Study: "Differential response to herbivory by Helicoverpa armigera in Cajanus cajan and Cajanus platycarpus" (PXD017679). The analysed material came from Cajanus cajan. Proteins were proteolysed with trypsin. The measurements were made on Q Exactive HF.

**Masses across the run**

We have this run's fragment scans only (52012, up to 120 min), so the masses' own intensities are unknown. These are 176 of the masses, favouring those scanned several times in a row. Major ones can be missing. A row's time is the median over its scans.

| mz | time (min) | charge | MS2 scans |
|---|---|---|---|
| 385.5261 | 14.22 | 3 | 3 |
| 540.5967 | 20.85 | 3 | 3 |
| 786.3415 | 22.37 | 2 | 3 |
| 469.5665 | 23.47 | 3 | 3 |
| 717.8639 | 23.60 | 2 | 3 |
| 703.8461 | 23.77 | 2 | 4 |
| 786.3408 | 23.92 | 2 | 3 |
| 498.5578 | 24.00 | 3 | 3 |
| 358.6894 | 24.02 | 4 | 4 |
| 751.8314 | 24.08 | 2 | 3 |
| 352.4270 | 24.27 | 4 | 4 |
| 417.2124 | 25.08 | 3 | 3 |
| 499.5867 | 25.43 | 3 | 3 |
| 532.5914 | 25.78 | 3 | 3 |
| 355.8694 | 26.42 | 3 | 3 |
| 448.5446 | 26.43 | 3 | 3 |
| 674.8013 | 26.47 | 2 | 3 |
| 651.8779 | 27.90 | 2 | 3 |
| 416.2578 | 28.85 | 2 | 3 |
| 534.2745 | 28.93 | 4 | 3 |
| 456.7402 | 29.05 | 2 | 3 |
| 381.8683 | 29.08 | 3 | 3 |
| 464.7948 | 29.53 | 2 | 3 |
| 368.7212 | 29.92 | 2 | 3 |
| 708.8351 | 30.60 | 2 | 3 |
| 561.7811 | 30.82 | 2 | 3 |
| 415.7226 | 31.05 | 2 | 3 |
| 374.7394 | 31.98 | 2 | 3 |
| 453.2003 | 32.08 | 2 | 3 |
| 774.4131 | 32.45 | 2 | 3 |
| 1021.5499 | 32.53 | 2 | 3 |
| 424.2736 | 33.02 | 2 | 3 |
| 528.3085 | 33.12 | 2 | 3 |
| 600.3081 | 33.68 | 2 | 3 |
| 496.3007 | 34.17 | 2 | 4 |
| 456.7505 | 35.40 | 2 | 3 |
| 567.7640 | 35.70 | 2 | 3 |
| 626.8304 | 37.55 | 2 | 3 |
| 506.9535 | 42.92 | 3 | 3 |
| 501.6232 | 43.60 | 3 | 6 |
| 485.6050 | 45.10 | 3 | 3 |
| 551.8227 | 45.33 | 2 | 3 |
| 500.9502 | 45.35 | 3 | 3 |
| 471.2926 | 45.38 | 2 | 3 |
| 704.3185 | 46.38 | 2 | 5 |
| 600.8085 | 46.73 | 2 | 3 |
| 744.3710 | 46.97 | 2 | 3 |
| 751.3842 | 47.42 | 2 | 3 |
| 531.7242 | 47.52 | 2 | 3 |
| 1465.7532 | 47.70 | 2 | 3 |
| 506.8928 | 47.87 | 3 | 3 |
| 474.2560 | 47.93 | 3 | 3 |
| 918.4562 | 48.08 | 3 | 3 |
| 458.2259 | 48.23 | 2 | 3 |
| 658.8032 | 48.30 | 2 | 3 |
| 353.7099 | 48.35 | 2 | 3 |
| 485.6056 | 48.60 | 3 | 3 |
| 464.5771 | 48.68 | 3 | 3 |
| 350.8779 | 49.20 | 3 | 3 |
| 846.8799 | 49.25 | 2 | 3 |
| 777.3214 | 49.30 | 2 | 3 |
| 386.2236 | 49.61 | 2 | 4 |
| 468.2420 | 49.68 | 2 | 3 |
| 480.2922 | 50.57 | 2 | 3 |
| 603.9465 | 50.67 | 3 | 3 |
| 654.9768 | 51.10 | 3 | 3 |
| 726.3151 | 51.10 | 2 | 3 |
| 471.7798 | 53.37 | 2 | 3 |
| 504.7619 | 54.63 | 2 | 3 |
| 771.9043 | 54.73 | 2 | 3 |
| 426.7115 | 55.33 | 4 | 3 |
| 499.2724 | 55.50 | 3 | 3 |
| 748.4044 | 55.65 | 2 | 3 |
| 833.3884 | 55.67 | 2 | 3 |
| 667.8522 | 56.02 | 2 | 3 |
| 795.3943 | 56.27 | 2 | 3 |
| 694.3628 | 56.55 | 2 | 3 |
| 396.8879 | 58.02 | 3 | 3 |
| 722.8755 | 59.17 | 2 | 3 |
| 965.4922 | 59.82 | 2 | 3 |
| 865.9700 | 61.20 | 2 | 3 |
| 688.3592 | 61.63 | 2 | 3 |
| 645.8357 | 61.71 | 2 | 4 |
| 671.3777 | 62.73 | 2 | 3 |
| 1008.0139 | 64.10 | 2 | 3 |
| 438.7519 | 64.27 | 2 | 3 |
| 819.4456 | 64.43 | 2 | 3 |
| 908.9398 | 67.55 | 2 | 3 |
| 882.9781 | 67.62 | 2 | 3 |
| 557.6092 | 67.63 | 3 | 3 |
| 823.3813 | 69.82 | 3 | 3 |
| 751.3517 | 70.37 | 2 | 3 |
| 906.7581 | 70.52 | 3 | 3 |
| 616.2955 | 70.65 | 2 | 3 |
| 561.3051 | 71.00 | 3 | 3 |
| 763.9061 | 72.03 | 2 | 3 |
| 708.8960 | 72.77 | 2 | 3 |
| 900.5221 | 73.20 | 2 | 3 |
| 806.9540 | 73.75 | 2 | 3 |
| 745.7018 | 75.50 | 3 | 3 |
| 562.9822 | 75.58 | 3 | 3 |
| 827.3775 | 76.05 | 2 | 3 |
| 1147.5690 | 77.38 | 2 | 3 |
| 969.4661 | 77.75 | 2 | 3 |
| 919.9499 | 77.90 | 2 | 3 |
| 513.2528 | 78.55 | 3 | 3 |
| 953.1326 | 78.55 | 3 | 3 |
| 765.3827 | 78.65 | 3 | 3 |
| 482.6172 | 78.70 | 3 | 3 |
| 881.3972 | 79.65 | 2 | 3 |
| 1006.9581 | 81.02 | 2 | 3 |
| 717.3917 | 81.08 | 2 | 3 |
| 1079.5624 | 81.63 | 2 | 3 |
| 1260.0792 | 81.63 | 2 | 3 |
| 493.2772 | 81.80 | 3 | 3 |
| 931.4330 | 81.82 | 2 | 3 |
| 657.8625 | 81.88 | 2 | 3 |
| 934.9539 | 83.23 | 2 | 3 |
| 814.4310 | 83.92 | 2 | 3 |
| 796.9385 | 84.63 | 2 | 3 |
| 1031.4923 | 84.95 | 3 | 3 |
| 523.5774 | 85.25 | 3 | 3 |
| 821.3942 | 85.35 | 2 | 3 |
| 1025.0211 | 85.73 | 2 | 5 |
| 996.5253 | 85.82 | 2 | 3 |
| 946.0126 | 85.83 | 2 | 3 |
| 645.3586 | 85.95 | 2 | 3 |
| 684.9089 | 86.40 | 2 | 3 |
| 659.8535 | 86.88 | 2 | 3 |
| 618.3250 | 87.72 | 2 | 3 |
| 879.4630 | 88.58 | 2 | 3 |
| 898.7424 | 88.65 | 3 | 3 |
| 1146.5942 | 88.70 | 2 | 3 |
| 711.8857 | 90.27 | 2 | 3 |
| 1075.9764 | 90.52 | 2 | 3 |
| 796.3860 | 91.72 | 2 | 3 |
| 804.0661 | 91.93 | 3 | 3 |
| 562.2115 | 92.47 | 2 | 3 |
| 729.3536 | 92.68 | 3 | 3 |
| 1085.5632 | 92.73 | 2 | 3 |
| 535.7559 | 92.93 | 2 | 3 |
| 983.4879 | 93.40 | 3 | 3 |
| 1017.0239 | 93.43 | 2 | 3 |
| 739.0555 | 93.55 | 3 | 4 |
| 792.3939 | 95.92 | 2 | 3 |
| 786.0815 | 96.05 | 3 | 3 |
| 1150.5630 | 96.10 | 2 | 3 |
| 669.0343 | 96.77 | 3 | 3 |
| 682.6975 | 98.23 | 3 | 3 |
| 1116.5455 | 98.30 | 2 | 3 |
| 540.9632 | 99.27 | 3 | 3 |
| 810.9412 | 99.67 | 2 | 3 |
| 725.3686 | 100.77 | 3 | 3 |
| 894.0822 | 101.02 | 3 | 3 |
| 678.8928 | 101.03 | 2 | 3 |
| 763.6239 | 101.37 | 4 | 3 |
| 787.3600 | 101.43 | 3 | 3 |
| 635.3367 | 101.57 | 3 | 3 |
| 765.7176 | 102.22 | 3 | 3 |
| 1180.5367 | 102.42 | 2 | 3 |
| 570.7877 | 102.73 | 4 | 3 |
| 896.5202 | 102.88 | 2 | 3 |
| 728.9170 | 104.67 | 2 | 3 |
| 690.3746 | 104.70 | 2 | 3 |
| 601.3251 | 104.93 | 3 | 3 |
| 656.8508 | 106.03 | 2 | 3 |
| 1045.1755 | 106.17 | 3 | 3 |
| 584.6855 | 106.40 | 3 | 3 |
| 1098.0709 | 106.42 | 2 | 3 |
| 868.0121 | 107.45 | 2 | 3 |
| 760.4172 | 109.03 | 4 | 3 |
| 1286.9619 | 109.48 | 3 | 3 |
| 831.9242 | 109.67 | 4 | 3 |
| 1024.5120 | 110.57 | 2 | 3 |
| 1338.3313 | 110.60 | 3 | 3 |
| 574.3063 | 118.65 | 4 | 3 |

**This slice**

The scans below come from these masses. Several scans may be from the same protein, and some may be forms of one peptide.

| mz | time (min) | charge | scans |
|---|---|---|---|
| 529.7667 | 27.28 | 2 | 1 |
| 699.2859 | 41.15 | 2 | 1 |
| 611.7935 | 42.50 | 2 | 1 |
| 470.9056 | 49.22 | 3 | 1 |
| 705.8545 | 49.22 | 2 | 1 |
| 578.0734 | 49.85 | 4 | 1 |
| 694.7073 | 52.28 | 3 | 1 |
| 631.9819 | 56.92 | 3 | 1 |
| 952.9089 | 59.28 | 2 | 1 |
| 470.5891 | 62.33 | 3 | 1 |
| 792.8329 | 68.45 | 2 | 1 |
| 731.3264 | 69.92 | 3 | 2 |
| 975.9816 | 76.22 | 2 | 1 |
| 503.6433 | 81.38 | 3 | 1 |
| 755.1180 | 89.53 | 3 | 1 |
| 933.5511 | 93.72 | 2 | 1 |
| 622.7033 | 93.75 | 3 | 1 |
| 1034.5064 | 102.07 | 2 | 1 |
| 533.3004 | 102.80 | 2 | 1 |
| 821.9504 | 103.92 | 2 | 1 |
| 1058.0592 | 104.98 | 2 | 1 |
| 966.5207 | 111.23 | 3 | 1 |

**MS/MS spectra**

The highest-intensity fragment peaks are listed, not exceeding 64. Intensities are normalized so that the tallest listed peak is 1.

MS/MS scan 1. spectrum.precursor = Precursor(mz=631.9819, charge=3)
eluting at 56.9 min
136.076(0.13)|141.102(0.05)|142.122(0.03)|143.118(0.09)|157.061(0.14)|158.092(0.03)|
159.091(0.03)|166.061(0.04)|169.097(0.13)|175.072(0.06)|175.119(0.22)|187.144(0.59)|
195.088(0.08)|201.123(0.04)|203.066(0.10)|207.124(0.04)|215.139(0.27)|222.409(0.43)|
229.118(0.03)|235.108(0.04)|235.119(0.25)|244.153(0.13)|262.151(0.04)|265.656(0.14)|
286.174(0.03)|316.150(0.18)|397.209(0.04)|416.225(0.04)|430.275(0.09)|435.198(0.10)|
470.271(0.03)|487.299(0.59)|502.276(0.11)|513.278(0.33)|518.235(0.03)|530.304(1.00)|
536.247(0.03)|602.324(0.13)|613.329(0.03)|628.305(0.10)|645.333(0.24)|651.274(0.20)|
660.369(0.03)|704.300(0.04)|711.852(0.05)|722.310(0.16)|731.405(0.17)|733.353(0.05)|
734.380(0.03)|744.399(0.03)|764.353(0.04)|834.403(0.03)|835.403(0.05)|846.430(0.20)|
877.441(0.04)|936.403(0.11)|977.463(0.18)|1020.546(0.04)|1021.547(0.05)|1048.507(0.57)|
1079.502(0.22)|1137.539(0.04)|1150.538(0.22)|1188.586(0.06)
Ions assigned: nothing assigned
Rank 1: no peptide assigned

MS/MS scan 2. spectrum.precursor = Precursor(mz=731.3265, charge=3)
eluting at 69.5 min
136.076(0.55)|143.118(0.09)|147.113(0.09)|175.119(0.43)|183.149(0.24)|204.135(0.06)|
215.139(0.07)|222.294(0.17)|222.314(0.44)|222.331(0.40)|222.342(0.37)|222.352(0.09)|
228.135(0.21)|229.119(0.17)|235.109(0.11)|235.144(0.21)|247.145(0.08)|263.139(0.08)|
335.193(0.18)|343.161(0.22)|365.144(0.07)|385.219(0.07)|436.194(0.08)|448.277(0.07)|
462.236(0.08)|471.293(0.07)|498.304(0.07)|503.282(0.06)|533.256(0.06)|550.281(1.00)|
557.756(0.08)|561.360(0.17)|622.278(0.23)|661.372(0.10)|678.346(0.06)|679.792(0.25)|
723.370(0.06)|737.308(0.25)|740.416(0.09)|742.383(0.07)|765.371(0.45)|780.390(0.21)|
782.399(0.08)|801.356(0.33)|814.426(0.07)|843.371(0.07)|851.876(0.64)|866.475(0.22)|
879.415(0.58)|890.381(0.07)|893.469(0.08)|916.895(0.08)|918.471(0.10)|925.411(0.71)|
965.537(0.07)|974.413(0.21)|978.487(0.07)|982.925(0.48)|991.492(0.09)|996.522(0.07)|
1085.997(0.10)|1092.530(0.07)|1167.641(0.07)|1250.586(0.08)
Ions assigned: nothing assigned
Rank 1: no confident match

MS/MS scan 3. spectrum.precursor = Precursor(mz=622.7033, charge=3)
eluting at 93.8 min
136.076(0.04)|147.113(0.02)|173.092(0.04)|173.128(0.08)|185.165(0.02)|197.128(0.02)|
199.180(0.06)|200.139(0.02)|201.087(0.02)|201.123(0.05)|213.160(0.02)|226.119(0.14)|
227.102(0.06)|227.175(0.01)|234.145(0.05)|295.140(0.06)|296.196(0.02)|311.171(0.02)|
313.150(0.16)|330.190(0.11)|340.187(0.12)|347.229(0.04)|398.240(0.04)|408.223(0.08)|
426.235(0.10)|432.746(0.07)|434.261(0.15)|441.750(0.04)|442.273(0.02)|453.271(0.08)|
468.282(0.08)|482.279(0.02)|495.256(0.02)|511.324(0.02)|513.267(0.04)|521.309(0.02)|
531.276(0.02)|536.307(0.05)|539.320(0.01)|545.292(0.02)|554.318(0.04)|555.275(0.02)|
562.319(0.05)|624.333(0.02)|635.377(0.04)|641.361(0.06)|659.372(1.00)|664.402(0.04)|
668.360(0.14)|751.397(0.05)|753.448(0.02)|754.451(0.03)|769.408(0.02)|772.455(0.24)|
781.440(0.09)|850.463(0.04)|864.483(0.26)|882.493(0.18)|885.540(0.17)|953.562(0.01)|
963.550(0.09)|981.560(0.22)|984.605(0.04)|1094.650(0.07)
Ions assigned: 147.113 -> y1, 234.145 -> y2, 347.229 -> y3, 434.261 -> y4, 562.319 -> y5, 659.372 -> y6, 330.190 -> y6²⁺, 772.455 -> y7, 885.540 -> y8, 984.605 -> y9, 201.087 -> b2, 426.235 -> b4, 555.275 -> b5, 668.360 -> b6, 781.440 -> b7, 882.493 -> b8, 441.750 -> b8²⁺, 981.560 -> b9, 1094.650 -> b10, 545.292 -> y5-NH3, 641.361 -> y6-H2O, 754.451 -> y7-H2O, 311.171 -> b3-H2O, 408.223 -> b4-H2O, 864.483 -> b8-H2O, 432.746 -> b8-H2O²⁺, 963.550 -> b9-H2O, 482.279 -> b9-H2O²⁺, 173.092 -> a2, 398.240 -> a4, 753.448 -> a7, 953.562 -> a9, 173.128 -> internal TV-CO, 185.165 -> internal VI-CO, 199.180 -> internal LL-CO, 201.123 -> internal TV, 213.160 -> internal VI, 226.119 -> internal PQ, 227.102 -> internal PE, 227.175 -> internal LL, 295.140 -> internal PQS-H2O, 313.150 -> internal PQS, 340.187 -> internal PEL, 453.271 -> internal PELL, 468.282 -> internal KPEL, 513.267 -> internal PQSLS, 554.318 -> internal PELLT
Rank 1: AEKPELLTVILPQSLSK (confidence 0.99)

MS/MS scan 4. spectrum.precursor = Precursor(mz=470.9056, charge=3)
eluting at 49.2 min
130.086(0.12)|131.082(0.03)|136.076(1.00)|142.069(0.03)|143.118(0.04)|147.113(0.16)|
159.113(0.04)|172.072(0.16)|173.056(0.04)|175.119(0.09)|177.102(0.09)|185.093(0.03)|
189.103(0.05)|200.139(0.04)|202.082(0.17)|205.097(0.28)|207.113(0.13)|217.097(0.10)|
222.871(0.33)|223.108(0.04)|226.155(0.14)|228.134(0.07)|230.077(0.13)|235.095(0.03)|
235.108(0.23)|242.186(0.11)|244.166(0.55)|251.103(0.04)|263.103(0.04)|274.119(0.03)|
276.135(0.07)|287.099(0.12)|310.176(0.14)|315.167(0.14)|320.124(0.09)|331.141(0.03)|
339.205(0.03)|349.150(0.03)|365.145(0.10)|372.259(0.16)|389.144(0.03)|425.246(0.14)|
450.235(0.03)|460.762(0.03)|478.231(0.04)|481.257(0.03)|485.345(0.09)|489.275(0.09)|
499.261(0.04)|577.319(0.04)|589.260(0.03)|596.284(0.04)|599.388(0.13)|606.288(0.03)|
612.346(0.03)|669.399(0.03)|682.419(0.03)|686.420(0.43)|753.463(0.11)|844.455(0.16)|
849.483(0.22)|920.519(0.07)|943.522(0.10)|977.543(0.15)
Ions assigned: 147.113 -> y1, 244.166 -> y2, 372.259 -> y3, 485.345 -> y4, 599.388 -> y5, 686.420 -> y6, 849.483 -> y7, 425.246 -> y7²⁺, 920.519 -> y8, 460.762 -> y8²⁺, 977.543 -> y9, 489.275 -> y9²⁺, 172.072 -> b3, 287.099 -> b4, 130.086 -> y1-NH3, 226.155 -> y2-H2O, 669.399 -> y6-NH3, 173.056 -> internal GD, 177.102 -> internal FG-CO, 200.139 -> internal NL-CO, 202.082 -> internal SN, 205.097 -> internal FG, 207.113 -> internal AY-CO, 223.108 -> internal YS-CO, 228.134 -> internal NL, 230.077 -> internal GGD, 235.108 -> internal AY, 242.186 -> internal LK, 251.103 -> internal YS, 263.103 -> internal DF, 276.135 -> internal FGA, 315.167 -> internal SNL, 320.124 -> internal GDF, 365.145 -> internal YSN, 478.231 -> internal YSNL, 136.076 -> Y immonium
Rank 1: GGGDFGAYSNLKPK (confidence 0.99)

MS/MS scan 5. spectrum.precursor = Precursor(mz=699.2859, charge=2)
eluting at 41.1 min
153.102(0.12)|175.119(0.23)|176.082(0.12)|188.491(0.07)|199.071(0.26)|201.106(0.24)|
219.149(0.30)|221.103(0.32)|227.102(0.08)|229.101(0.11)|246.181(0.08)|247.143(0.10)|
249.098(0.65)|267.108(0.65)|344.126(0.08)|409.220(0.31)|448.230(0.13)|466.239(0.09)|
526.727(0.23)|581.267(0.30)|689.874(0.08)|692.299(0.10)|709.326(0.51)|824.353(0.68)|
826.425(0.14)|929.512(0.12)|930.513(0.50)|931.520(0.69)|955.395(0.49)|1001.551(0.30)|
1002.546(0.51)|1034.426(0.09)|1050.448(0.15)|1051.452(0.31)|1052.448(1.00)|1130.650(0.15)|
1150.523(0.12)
Ions assigned: nothing assigned
Rank 1: no confident match

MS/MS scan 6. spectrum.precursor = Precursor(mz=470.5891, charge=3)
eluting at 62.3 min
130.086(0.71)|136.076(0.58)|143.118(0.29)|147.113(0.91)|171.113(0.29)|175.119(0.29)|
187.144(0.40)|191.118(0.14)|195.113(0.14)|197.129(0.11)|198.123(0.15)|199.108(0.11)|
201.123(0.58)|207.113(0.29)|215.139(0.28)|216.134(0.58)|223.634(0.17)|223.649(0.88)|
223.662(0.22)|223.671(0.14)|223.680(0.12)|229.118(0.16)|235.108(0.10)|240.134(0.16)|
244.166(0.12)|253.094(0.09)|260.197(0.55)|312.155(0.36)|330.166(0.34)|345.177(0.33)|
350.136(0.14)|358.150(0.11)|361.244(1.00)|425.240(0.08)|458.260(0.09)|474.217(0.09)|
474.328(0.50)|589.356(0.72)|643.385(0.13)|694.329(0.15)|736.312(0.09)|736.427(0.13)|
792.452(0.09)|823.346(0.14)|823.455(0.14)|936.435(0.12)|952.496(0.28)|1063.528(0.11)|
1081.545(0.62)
Ions assigned: 147.113 -> y1, 260.197 -> y2, 361.244 -> y3, 474.328 -> y4, 589.356 -> y5, 736.427 -> y6, 823.455 -> y7, 952.496 -> y8, 1081.545 -> y9, 201.123 -> b2, 458.260 -> b4, 936.435 -> b8, 130.086 -> y1-NH3, 1063.528 -> y9-H2O, 187.144 -> internal IT-CO, 197.129 -> internal IT-H2O, 198.123 -> internal SK-H2O, 207.113 -> internal SF-CO, 215.139 -> internal IT, 216.134 -> internal SK, 229.118 -> internal DI, 235.108 -> internal SF, 312.155 -> internal DIT-H2O, 330.166 -> internal DIT, 345.177 -> internal SKE, 350.136 -> internal SFD, 474.217 -> internal SKEE
Rank 1: LSKEESFDITLK (confidence 0.99)

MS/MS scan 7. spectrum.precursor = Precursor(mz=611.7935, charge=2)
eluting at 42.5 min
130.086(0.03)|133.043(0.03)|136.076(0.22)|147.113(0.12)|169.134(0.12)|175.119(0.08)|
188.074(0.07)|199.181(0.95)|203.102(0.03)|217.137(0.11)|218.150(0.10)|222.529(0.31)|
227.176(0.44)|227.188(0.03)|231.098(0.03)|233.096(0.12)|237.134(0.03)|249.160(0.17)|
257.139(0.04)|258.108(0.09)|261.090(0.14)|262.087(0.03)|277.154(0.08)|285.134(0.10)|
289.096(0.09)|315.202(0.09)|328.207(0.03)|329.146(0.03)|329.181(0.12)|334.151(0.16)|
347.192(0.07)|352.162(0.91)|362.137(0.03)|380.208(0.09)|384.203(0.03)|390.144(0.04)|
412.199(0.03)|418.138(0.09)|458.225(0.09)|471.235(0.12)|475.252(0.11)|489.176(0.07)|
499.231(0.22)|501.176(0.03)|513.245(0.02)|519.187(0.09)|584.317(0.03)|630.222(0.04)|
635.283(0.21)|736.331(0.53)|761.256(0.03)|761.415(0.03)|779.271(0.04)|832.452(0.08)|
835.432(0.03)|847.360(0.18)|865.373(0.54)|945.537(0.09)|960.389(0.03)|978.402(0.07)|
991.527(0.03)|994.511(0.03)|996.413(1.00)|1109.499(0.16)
Ions assigned: 147.113 -> y1, 218.150 -> y2, 347.192 -> y3, 475.252 -> y4, 635.283 -> y5, 736.331 -> y6, 865.373 -> y7, 996.413 -> y8, 1109.499 -> y9, 227.176 -> b2, 130.086 -> y1-NH3, 329.181 -> y3-H2O, 458.225 -> y4-NH3, 847.360 -> y7-H2O, 978.402 -> y8-H2O, 199.181 -> a2, 203.102 -> internal ET-CO, 231.098 -> internal ET, 233.096 -> internal ME-CO, 258.108 -> internal QE, 261.090 -> internal ME, 262.087 -> internal TC(cam), 289.096 -> internal C(cam)Q, 329.146 -> internal QEA, 362.137 -> internal MET, 390.144 -> internal TC(cam)Q, 418.138 -> internal C(cam)QE, 489.176 -> internal C(cam)QEA, 519.187 -> internal ETC(cam)Q, 133.043 -> C(cam) immonium
Rank 1: LLMETC(cam)QEAK (confidence 0.99)

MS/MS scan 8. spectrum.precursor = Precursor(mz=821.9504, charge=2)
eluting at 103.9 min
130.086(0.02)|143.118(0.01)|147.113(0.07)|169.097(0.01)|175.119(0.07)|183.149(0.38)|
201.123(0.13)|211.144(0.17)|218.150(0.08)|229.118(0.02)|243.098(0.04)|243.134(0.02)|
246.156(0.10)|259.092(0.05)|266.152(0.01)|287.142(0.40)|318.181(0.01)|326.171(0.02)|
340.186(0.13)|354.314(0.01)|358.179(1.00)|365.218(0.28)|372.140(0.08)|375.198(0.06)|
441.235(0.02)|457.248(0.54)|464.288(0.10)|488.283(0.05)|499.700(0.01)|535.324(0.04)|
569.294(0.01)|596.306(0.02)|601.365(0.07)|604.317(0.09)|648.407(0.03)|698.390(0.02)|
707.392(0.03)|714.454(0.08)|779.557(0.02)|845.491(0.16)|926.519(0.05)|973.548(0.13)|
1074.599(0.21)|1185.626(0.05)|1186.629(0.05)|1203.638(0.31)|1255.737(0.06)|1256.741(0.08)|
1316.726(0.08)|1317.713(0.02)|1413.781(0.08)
Ions assigned: 175.119 -> y1, 246.156 -> y2, 375.198 -> y3, 488.283 -> y4, 601.365 -> y5, 714.454 -> y6, 845.491 -> y7, 973.548 -> y8, 1074.599 -> y9, 1203.638 -> y10, 1316.726 -> y11, 1413.781 -> y12, 707.392 -> y12²⁺, 229.118 -> b2, 326.171 -> b3, 1185.626 -> y10-H2O, 698.390 -> y12-H2O²⁺, 201.123 -> a2, 183.149 -> internal IP-CO, 211.144 -> internal IP, 243.134 -> internal IE, 340.186 -> internal PIE, 441.235 -> internal PIET, 569.294 -> internal PIETQ, 1186.629 -> y10-H2O M+1
Rank 1: DIPIETQMLLLEAR via the M+1 peak (confidence 0.99)

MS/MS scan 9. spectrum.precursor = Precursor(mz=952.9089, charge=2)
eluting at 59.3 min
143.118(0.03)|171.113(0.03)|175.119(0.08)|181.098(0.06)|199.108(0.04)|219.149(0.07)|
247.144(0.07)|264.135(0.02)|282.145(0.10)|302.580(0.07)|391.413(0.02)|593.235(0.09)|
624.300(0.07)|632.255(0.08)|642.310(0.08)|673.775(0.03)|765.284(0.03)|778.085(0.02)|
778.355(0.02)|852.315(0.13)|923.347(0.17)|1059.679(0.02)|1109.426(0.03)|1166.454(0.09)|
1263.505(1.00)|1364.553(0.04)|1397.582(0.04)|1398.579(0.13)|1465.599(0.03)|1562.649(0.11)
Ions assigned: 175.119 -> y1, 593.235 -> y4, 765.284 -> y6, 852.315 -> y7, 923.347 -> y8, 1109.426 -> y9, 1166.454 -> y10, 1263.505 -> y11, 632.255 -> y11²⁺, 1364.553 -> y12, 1465.599 -> y13, 1562.649 -> y14, 171.113 -> b2, 642.310 -> b7, 673.775 -> y12-H2O²⁺, 624.300 -> b7-H2O, 143.118 -> a2, 181.098 -> internal PT-H2O, 199.108 -> internal PT
Rank 1: GLGDPTTPGWASGDEC(cam)ER (confidence 0.99)

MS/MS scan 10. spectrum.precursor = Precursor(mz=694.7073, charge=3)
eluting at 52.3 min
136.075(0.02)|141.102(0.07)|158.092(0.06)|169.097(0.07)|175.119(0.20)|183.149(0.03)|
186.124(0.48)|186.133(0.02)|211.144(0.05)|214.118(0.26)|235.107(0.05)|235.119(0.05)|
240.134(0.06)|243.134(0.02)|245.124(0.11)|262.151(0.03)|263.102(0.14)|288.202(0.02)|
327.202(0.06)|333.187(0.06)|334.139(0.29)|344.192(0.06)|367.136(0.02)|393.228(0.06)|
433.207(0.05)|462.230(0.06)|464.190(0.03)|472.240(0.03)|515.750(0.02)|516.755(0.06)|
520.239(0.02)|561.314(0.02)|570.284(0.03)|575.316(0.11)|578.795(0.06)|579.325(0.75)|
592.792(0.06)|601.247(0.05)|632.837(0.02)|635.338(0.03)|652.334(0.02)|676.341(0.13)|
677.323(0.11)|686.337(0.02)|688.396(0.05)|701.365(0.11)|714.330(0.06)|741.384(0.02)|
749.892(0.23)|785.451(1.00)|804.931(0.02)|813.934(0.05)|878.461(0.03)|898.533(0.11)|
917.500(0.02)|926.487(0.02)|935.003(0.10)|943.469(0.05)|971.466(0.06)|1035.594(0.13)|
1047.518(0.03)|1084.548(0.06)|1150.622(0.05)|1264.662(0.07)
Ions assigned: 175.119 -> y1, 262.151 -> y2, 333.187 -> y3, 462.230 -> y4, 575.316 -> y5, 688.396 -> y6, 785.451 -> y7, 393.228 -> y7²⁺, 898.533 -> y8, 1035.594 -> y9, 1150.622 -> y10, 1264.662 -> y11, 632.837 -> y11²⁺, 701.365 -> y12²⁺, 749.892 -> y13²⁺, 813.934 -> y14²⁺, 878.461 -> y15²⁺, 935.003 -> y16²⁺, 214.118 -> b2, 327.202 -> b3, 1047.518 -> b9, 592.792 -> b10²⁺, 158.092 -> y1-NH3, 245.124 -> y2-NH3, 741.384 -> y13-NH3²⁺, 804.931 -> y14-H2O²⁺, 926.487 -> y16-NH3²⁺, 515.750 -> b9-NH3²⁺, 186.124 -> a2, 183.149 -> internal LP-CO, 211.144 -> internal LP, 235.119 -> internal PH, 243.134 -> internal IE, 367.136 -> internal HND, 464.190 -> internal PHND, 601.247 -> internal PHNDH, 714.330 -> internal PHNDHL
Rank 1: NVIEKPHNDHLPLIEASR (confidence 0.99)

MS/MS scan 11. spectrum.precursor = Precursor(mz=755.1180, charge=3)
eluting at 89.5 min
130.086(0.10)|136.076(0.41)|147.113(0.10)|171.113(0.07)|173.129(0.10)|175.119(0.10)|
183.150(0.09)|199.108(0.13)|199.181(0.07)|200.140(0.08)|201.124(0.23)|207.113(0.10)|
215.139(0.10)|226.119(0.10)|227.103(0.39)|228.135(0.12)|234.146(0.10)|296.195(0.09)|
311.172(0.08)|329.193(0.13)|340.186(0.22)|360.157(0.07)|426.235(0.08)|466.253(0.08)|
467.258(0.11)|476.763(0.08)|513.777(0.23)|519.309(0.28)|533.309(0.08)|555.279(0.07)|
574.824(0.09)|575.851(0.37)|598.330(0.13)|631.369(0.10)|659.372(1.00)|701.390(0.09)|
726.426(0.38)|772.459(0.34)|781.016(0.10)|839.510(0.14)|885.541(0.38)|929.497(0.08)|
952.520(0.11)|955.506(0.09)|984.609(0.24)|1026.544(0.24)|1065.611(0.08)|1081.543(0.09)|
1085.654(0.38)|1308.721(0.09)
Against scan 3, the neutral mass is about 397.24 Da heavier. Shared peaks include scan 3's y1, y2, y6, y7, y8 and y9. Shifted by that mass: that scan's b2 to 598.330 (b6 here), b5 to 952.520 (b9 here), b6 to 1065.611 (b10 here).
Ions assigned: 147.113 -> y1, 234.146 -> y2, 659.372 -> y6, 772.459 -> y7, 885.541 -> y8, 984.609 -> y9, 1085.654 -> y10, 598.330 -> b6, 726.426 -> b7, 952.520 -> b9, 476.763 -> b9²⁺, 1065.611 -> b10, 533.309 -> b10²⁺, 130.086 -> y1-NH3, 631.369 -> b12-H2O²⁺, 173.129 -> internal TV-CO, 199.108 -> internal PE-CO, 201.124 -> internal TV, 215.139 -> internal LT, 226.119 -> internal PQ, 227.103 -> internal PE, 340.186 -> internal PEL, 426.235 -> internal AEKP
Rank 1: GALRAEKPELLTVILPQSLSK (confidence 0.99)

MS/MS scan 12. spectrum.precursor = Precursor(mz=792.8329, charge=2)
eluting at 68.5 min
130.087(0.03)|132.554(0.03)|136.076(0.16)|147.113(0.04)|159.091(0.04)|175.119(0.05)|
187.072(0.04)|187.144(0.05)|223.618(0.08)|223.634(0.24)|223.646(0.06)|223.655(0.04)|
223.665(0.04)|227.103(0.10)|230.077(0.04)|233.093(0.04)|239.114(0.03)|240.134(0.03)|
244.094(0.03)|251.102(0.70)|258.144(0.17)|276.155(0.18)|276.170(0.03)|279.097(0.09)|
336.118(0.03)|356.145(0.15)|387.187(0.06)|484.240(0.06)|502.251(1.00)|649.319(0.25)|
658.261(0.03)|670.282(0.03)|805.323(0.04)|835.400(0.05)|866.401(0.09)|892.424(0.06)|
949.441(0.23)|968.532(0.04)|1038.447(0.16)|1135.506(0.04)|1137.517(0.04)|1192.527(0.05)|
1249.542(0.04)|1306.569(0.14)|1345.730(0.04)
Ions assigned: 147.113 -> y1, 276.155 -> y2, 502.251 -> y4, 649.319 -> y5, 835.400 -> y6, 892.424 -> y7, 949.441 -> y8, 1135.506 -> y10, 1192.527 -> y11, 1249.542 -> y12, 1306.569 -> y13, 279.097 -> b2, 336.118 -> b3, 130.087 -> y1-NH3, 258.144 -> y2-H2O, 387.187 -> y3-H2O, 484.240 -> y4-H2O, 251.102 -> a2, 187.072 -> internal GE, 227.103 -> internal PE, 244.094 -> internal GGE, 356.145 -> internal PEE, 136.076 -> Y immonium, 159.091 -> W immonium
Rank 1: DYGGGGEGGWFPEEK (confidence 0.99)

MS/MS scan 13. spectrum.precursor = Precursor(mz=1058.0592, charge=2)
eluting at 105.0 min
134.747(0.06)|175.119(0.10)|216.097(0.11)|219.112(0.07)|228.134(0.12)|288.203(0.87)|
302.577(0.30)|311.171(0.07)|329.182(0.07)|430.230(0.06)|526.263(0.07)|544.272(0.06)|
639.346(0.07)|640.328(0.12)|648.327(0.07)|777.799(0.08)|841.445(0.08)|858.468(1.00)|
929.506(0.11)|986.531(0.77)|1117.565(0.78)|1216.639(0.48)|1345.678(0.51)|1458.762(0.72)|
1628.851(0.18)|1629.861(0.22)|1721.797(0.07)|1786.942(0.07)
Ions assigned: 175.119 -> y1, 288.203 -> y2, 648.327 -> y6, 858.468 -> y8, 929.506 -> y9, 986.531 -> y10, 1117.565 -> y11, 1216.639 -> y12, 1345.678 -> y13, 1458.762 -> y14, 1786.942 -> y18, 228.134 -> b2, 329.182 -> b3, 544.272 -> b6, 841.445 -> y8-NH3, 311.171 -> b3-H2O, 526.263 -> b6-H2O, 639.346 -> b7-H2O, 640.328 -> b7-NH3, 216.097 -> internal NT
Rank 1: LNTSAGILEVMGAPLSGTDLR (confidence 0.99)

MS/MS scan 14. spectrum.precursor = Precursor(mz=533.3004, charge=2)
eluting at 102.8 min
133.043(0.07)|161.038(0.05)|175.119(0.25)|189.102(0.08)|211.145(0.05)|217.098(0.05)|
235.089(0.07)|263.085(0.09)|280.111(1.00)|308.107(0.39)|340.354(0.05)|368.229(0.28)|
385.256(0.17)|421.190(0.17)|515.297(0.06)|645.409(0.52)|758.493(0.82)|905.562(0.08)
Ions assigned: 175.119 -> y1, 385.256 -> y3, 645.409 -> y5, 758.493 -> y6, 905.562 -> y7, 308.107 -> b2, 421.190 -> b3, 368.229 -> y3-NH3, 515.297 -> y4-NH3, 133.043 -> a1, 280.111 -> a2, 211.145 -> internal PI
Rank 1: C(cam)FLIFPIR (confidence 0.99)

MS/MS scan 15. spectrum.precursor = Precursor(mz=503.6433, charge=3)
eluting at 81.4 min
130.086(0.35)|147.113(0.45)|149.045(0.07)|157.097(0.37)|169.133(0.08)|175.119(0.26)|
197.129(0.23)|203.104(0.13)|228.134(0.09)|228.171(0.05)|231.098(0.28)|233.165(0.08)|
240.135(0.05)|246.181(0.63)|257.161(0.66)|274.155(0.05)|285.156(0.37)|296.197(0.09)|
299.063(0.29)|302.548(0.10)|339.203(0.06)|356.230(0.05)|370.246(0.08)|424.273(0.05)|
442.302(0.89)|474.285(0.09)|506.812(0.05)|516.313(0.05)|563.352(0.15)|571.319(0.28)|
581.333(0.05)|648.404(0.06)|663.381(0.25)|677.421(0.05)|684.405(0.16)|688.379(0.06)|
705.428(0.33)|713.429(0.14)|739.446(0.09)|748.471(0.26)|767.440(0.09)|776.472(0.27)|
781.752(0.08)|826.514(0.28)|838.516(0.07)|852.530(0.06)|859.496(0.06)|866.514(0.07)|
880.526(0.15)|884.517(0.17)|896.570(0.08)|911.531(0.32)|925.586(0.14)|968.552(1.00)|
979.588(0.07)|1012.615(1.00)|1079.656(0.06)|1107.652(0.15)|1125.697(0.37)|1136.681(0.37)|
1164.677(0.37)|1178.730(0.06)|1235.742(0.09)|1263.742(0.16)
Ions assigned: 147.113 -> y1, 246.181 -> y2, 442.302 -> y4, 713.429 -> y6, 826.514 -> y7, 925.586 -> y8, 1012.615 -> y9, 506.812 -> y9²⁺, 1125.697 -> y10, 563.352 -> y10²⁺, 648.404 -> y12²⁺, 705.428 -> y14²⁺, 157.097 -> b2, 1164.677 -> b12, 1263.742 -> b13, 130.086 -> y1-NH3, 228.171 -> y2-H2O, 1136.681 -> a12, 1235.742 -> a13, 169.133 -> internal PV-CO, 197.129 -> internal PV, 228.134 -> internal GGL, 285.156 -> internal GGGL, 296.197 -> internal PVV
Rank 1: VGGGLISVLRDPVVK (confidence 0.99)

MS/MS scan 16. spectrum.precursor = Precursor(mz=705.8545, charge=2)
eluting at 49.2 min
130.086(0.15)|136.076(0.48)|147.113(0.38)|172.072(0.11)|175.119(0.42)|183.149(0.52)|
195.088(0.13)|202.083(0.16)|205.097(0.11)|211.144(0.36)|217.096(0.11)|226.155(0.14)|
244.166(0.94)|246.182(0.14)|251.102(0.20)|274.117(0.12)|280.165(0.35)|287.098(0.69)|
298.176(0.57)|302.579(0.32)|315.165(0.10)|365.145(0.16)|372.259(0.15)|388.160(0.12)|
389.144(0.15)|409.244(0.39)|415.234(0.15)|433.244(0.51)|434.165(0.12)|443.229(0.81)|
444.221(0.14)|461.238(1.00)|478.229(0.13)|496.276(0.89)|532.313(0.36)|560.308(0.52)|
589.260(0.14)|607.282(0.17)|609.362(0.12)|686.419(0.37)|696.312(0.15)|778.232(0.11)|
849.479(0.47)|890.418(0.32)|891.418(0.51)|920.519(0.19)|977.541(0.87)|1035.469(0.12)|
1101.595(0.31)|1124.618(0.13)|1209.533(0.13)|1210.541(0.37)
The same neutral mass as scan 4, in a different charge state and at about the same time. Shared peaks include scan 4's b4, y1, y2, y3, y6, y7, y8 and y9.
Ions assigned: 147.113 -> y1, 244.166 -> y2, 372.259 -> y3, 686.419 -> y6, 849.479 -> y7, 920.519 -> y8, 977.541 -> y9, 1124.618 -> y10, 172.072 -> b3, 287.098 -> b4, 434.165 -> b5, 130.086 -> y1-NH3, 226.155 -> y2-H2O, 315.165 -> internal SNL, 365.145 -> internal YSN, 478.229 -> internal YSNL, 136.076 -> Y immonium
Rank 1: GGGDFGAYSNLKPK (confidence 0.99)

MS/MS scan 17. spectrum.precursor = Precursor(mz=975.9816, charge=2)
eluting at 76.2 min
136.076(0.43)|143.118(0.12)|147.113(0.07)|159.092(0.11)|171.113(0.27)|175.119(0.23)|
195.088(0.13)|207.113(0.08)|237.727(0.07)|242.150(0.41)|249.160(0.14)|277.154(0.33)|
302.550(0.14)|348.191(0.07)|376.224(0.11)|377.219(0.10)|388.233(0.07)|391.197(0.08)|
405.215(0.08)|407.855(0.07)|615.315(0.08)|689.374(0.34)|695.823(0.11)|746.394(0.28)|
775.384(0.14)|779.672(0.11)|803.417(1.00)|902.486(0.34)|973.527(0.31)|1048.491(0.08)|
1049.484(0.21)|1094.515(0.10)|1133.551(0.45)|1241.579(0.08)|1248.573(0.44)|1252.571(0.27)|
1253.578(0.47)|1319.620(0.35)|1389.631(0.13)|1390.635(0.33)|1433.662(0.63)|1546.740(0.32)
Ions assigned: 175.119 -> y1, 388.233 -> y3, 689.374 -> y6, 746.394 -> y7, 803.417 -> y8, 902.486 -> y9, 973.527 -> y10, 1133.551 -> y11, 1248.573 -> y12, 1319.620 -> y13, 1433.662 -> y14, 1546.740 -> y15, 171.113 -> b2, 242.150 -> b3, 405.215 -> b4, 1049.484 -> b10, 615.315 -> b6-NH3, 143.118 -> a2, 377.219 -> a4, 249.160 -> internal YL-CO, 277.154 -> internal YL, 348.191 -> internal AYL, 391.197 -> internal YLN, 136.076 -> Y immonium
Rank 1: AVAYLNADC(cam)AVGGPGFNVR (confidence 0.99)

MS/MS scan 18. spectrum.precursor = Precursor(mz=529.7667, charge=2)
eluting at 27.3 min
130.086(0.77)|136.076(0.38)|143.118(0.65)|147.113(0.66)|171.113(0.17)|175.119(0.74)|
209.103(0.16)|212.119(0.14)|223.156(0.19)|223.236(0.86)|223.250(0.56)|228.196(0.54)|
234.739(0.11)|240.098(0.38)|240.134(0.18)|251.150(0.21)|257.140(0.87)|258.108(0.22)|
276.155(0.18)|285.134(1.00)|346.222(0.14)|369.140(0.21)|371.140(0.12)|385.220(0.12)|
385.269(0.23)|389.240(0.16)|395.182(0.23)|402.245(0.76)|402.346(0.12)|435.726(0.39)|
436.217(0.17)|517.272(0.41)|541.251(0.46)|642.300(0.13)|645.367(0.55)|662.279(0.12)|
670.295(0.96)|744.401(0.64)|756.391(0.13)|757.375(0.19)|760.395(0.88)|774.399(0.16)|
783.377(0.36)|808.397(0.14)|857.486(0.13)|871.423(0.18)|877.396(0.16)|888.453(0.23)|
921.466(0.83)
Ions assigned: 147.113 -> y1, 276.155 -> y2, 389.240 -> y3, 774.399 -> y6, 921.466 -> y7, 285.134 -> b2, 541.251 -> b4, 670.295 -> b5, 783.377 -> b6, 130.086 -> y1-NH3, 756.391 -> y6-H2O, 757.375 -> y6-NH3, 395.182 -> b3-H2O, 257.140 -> a2, 642.300 -> a5
Rank 1: HFQQELEK (confidence 0.99)

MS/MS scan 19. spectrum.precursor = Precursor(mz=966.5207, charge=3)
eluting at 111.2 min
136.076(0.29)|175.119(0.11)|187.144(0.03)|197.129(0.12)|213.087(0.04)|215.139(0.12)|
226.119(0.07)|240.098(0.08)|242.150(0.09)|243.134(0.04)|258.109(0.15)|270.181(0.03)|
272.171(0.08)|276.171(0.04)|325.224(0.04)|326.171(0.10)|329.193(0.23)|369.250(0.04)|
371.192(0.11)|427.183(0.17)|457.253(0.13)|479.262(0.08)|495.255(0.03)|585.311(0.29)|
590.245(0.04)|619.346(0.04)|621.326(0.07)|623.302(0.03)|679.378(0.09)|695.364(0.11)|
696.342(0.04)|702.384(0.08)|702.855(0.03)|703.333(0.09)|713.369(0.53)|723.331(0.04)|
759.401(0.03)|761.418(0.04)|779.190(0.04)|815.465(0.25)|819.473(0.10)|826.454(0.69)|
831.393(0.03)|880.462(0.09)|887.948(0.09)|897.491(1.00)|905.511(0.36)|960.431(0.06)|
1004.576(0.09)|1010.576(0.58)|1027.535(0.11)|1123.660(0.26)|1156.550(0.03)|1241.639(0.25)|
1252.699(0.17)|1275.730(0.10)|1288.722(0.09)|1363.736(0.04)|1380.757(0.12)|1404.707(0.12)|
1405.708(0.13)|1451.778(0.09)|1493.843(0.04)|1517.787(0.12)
Ions assigned: 175.119 -> y1, 272.171 -> y2, 329.193 -> y3, 457.253 -> y4, 585.311 -> y5, 713.369 -> y6, 826.454 -> y7, 897.491 -> y8, 1010.576 -> y9, 1123.660 -> y10, 1252.699 -> y11, 1380.757 -> y12, 1493.843 -> y13, 215.139 -> b2, 619.346 -> b5, 815.465 -> b7, 1241.639 -> b11, 621.326 -> b11²⁺, 1404.707 -> b12, 702.855 -> b12²⁺, 1517.787 -> b13, 759.401 -> b13²⁺, 887.948 -> b15²⁺, 696.342 -> y6-NH3, 880.462 -> y8-NH3, 1363.736 -> y12-NH3, 197.129 -> b2-H2O, 326.171 -> b3-H2O, 187.144 -> a2, 213.087 -> internal PD, 240.098 -> internal QE-H2O, 242.150 -> internal LQ, 243.134 -> internal EL, 258.109 -> internal QE, 276.171 -> internal FK, 325.224 -> internal KPV, 371.192 -> internal LQE, 427.183 -> internal PDVD, 590.245 -> internal PDVDY, 623.302 -> internal PVPDVD, 703.333 -> internal PDVDYL, 136.076 -> Y immonium, 1405.708 -> b12 M+1
Rank 1: ITEFKPVPDVDYLQELLAIQQQGPR (confidence 0.99)

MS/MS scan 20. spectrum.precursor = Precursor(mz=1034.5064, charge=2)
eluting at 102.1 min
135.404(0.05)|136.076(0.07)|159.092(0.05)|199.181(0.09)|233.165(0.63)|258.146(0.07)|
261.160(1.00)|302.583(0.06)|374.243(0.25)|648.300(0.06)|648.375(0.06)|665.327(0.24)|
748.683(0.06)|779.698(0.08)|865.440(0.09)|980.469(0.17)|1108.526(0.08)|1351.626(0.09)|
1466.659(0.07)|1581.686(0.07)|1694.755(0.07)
Ions assigned: 665.327 -> y5, 865.440 -> y7, 980.469 -> y8, 1108.526 -> y9, 1351.626 -> y11, 1466.659 -> y12, 1581.686 -> y13, 1694.755 -> y14, 261.160 -> b2, 374.243 -> b3, 258.146 -> y2-NH3, 648.300 -> y5-NH3, 233.165 -> a2, 159.092 -> W immonium
Rank 1: FLIIDDGWQDTVNEFQK (confidence 0.99)

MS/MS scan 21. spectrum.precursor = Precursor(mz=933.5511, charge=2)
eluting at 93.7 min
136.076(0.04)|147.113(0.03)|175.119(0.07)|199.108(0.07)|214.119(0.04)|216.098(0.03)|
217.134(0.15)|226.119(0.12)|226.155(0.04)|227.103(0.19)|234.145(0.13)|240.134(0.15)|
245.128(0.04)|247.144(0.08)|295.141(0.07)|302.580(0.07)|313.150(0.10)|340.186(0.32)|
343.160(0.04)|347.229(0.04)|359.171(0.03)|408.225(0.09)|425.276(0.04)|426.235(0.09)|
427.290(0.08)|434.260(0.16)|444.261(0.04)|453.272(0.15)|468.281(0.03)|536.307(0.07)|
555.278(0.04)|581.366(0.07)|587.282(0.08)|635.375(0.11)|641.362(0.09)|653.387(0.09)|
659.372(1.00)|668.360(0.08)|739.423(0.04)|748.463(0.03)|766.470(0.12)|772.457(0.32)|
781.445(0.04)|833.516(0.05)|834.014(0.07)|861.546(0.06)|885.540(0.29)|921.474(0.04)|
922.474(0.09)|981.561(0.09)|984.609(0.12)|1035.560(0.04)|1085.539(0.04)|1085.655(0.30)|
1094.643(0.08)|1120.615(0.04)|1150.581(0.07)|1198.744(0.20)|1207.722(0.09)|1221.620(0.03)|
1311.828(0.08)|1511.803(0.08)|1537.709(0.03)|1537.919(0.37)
Same neutral mass as scan 3, in a different charge state and at about the same time. Recurring here: scan 3's y1, y2, y3, y4, y6, y7, y8 and y9.
Ions assigned: 147.113 -> y1, 234.145 -> y2, 347.229 -> y3, 434.260 -> y4, 659.372 -> y6, 772.457 -> y7, 885.540 -> y8, 984.609 -> y9, 1085.655 -> y10, 1198.744 -> y11, 1311.828 -> y12, 1537.919 -> y14, 833.516 -> y15²⁺, 426.235 -> b4, 555.278 -> b5, 668.360 -> b6, 781.445 -> b7, 981.561 -> b9, 1094.643 -> b10, 1207.722 -> b11, 641.362 -> y6-H2O, 408.225 -> b4-H2O, 199.108 -> internal PE-CO, 216.098 -> internal QS, 226.119 -> internal PQ, 226.155 -> internal KP, 227.103 -> internal PE, 295.141 -> internal PQS-H2O, 313.150 -> internal PQS, 340.186 -> internal PEL, 427.290 -> internal LLTV, 453.272 -> internal PELL, 468.281 -> internal KPEL, 653.387 -> internal PELLTV, 834.014 -> y15²⁺ M+1
Rank 1: AEKPELLTVILPQSLSK (confidence 0.99)

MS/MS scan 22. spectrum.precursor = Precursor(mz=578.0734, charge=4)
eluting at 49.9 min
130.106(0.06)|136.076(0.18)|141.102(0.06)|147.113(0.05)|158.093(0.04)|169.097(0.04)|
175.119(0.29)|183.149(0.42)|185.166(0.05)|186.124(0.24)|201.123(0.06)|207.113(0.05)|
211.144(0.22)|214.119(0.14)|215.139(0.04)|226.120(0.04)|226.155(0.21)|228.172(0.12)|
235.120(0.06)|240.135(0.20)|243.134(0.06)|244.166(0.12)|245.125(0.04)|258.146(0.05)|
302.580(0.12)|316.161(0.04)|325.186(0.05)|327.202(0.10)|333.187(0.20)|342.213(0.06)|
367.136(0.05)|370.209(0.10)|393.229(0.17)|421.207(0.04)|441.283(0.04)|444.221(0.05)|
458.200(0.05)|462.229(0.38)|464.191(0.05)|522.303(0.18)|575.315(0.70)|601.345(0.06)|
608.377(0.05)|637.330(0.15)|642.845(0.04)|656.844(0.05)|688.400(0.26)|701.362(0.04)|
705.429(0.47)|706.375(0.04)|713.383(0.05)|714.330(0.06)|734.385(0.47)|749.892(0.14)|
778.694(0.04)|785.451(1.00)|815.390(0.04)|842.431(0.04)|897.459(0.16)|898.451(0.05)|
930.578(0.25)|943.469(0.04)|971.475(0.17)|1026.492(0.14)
Relative to scan 10, the neutral mass is about 227.16 Da heavier. The peaks in common include that scan's y3, y4, y5, y6, y7, y7²⁺, y12²⁺ and y13²⁺. Moved by the same mass, divided by the ion's charge: scan 10's b2 to 441.283 (b4 here), b10²⁺ to 706.375 (b12²⁺ here).
Ions assigned: 175.119 -> y1, 333.187 -> y3, 462.229 -> y4, 575.315 -> y5, 688.400 -> y6, 785.451 -> y7, 393.229 -> y7²⁺, 701.362 -> y12²⁺, 749.892 -> y13²⁺, 228.172 -> b2, 342.213 -> b3, 441.283 -> b4, 706.375 -> b12²⁺, 158.093 -> y1-NH3, 245.125 -> y2-NH3, 316.161 -> y3-NH3, 444.221 -> y4-H2O, 211.144 -> b2-NH3, 325.186 -> b3-NH3, 186.124 -> internal NV-CO, 214.119 -> internal NV, 215.139 -> internal IE-CO, 226.155 -> internal KP, 235.120 -> internal PH, 240.135 -> internal EK-H2O, 243.134 -> internal IE, 258.146 -> internal EK, 327.202 -> internal NVI, 367.136 -> internal HND, 464.191 -> internal PHND, 714.330 -> internal PHNDHL
Rank 1: VKNVIEKPHNDHLPLIEASR (confidence 0.99)

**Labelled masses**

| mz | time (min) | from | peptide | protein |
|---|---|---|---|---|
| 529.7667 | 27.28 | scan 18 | HFQQELEK | galactinol--sucrose galactosyltransferase (A0A151T700) |
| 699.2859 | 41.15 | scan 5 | unassigned | - |
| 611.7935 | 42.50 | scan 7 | LLMETC(cam)QEAK | Uncharacterized protein (A0A151SB92) |
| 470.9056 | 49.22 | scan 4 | GGGDFGAYSNLKPK | galactinol--sucrose galactosyltransferase (A0A151T700) |
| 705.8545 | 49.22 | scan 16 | GGGDFGAYSNLKPK | galactinol--sucrose galactosyltransferase (A0A151T700) |
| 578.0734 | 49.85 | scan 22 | VKNVIEKPHNDHLPLIEASR | Uncharacterized protein (A0A151SB92) |
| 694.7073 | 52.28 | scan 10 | NVIEKPHNDHLPLIEASR | Uncharacterized protein (A0A151SB92) |
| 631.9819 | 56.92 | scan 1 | unassigned | - |
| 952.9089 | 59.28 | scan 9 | GLGDPTTPGWASGDEC(cam)ER | Glutamate carboxypeptidase 2 (A0A151T2V8) |
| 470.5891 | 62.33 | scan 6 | LSKEESFDITLK | galactinol--sucrose galactosyltransferase (A0A151T700) |
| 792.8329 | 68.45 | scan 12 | DYGGGGEGGWFPEEK | Glutamate carboxypeptidase 2 (A0A151T2V8) |
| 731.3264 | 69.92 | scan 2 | unassigned | - |
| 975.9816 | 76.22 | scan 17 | AVAYLNADC(cam)AVGGPGFNVR | Glutamate carboxypeptidase 2 (A0A151T2V8) |
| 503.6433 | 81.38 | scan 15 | VGGGLISVLRDPVVK | Uncharacterized protein (A0A151SGD6) |
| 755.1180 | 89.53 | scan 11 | GALRAEKPELLTVILPQSLSK | Uncharacterized protein (A0A151SB92) |
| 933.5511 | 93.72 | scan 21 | AEKPELLTVILPQSLSK | Uncharacterized protein (A0A151SB92) |
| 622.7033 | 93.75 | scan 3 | AEKPELLTVILPQSLSK | Uncharacterized protein (A0A151SB92) |
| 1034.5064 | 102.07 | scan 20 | FLIIDDGWQDTVNEFQK | galactinol--sucrose galactosyltransferase (A0A151T700) |
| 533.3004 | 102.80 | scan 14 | C(cam)FLIFPIR | Uncharacterized protein (A0A151SGD6) |
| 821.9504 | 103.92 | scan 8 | DIPIETQMLLLEAR via the M+1 peak | galactinol--sucrose galactosyltransferase (A0A151T700) |
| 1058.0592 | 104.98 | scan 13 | LNTSAGILEVMGAPLSGTDLR | Uncharacterized protein (A0A151SGD6) |
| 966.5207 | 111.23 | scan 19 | ITEFKPVPDVDYLQELLAIQQQGPR | Uncharacterized protein (A0A151SB92) |

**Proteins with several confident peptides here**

- Scans 3, 7, 10, 11, 19, 21 and 22: 6 peptides of Uncharacterized protein (KK1_025976, A0A151SB92). These scans cover residues 128-152, 199-219, 231-250 and 273-282 of its 294 residues.
- Scans 4, 6, 8, 16, 18 and 20: 5 peptides of galactinol--sucrose galactosyltransferase (KK1_017352, A0A151T700). These scans cover residues 85-98, 228-244, 402-409, 593-604 and 659-672 of its 709 residues.
- Scans 9, 12 and 17: 3 peptides of Glutamate carboxypeptidase 2 (KK1_015872, A0A151T2V8). These scans cover residues 195-209, 224-241 and 404-422 of its 671 residues.
- Scans 13, 14 and 15: 3 peptides of Uncharacterized protein (KK1_024345, A0A151SGD6). These scans cover residues 127-147, 170-177 and 226-240 of its 283 residues.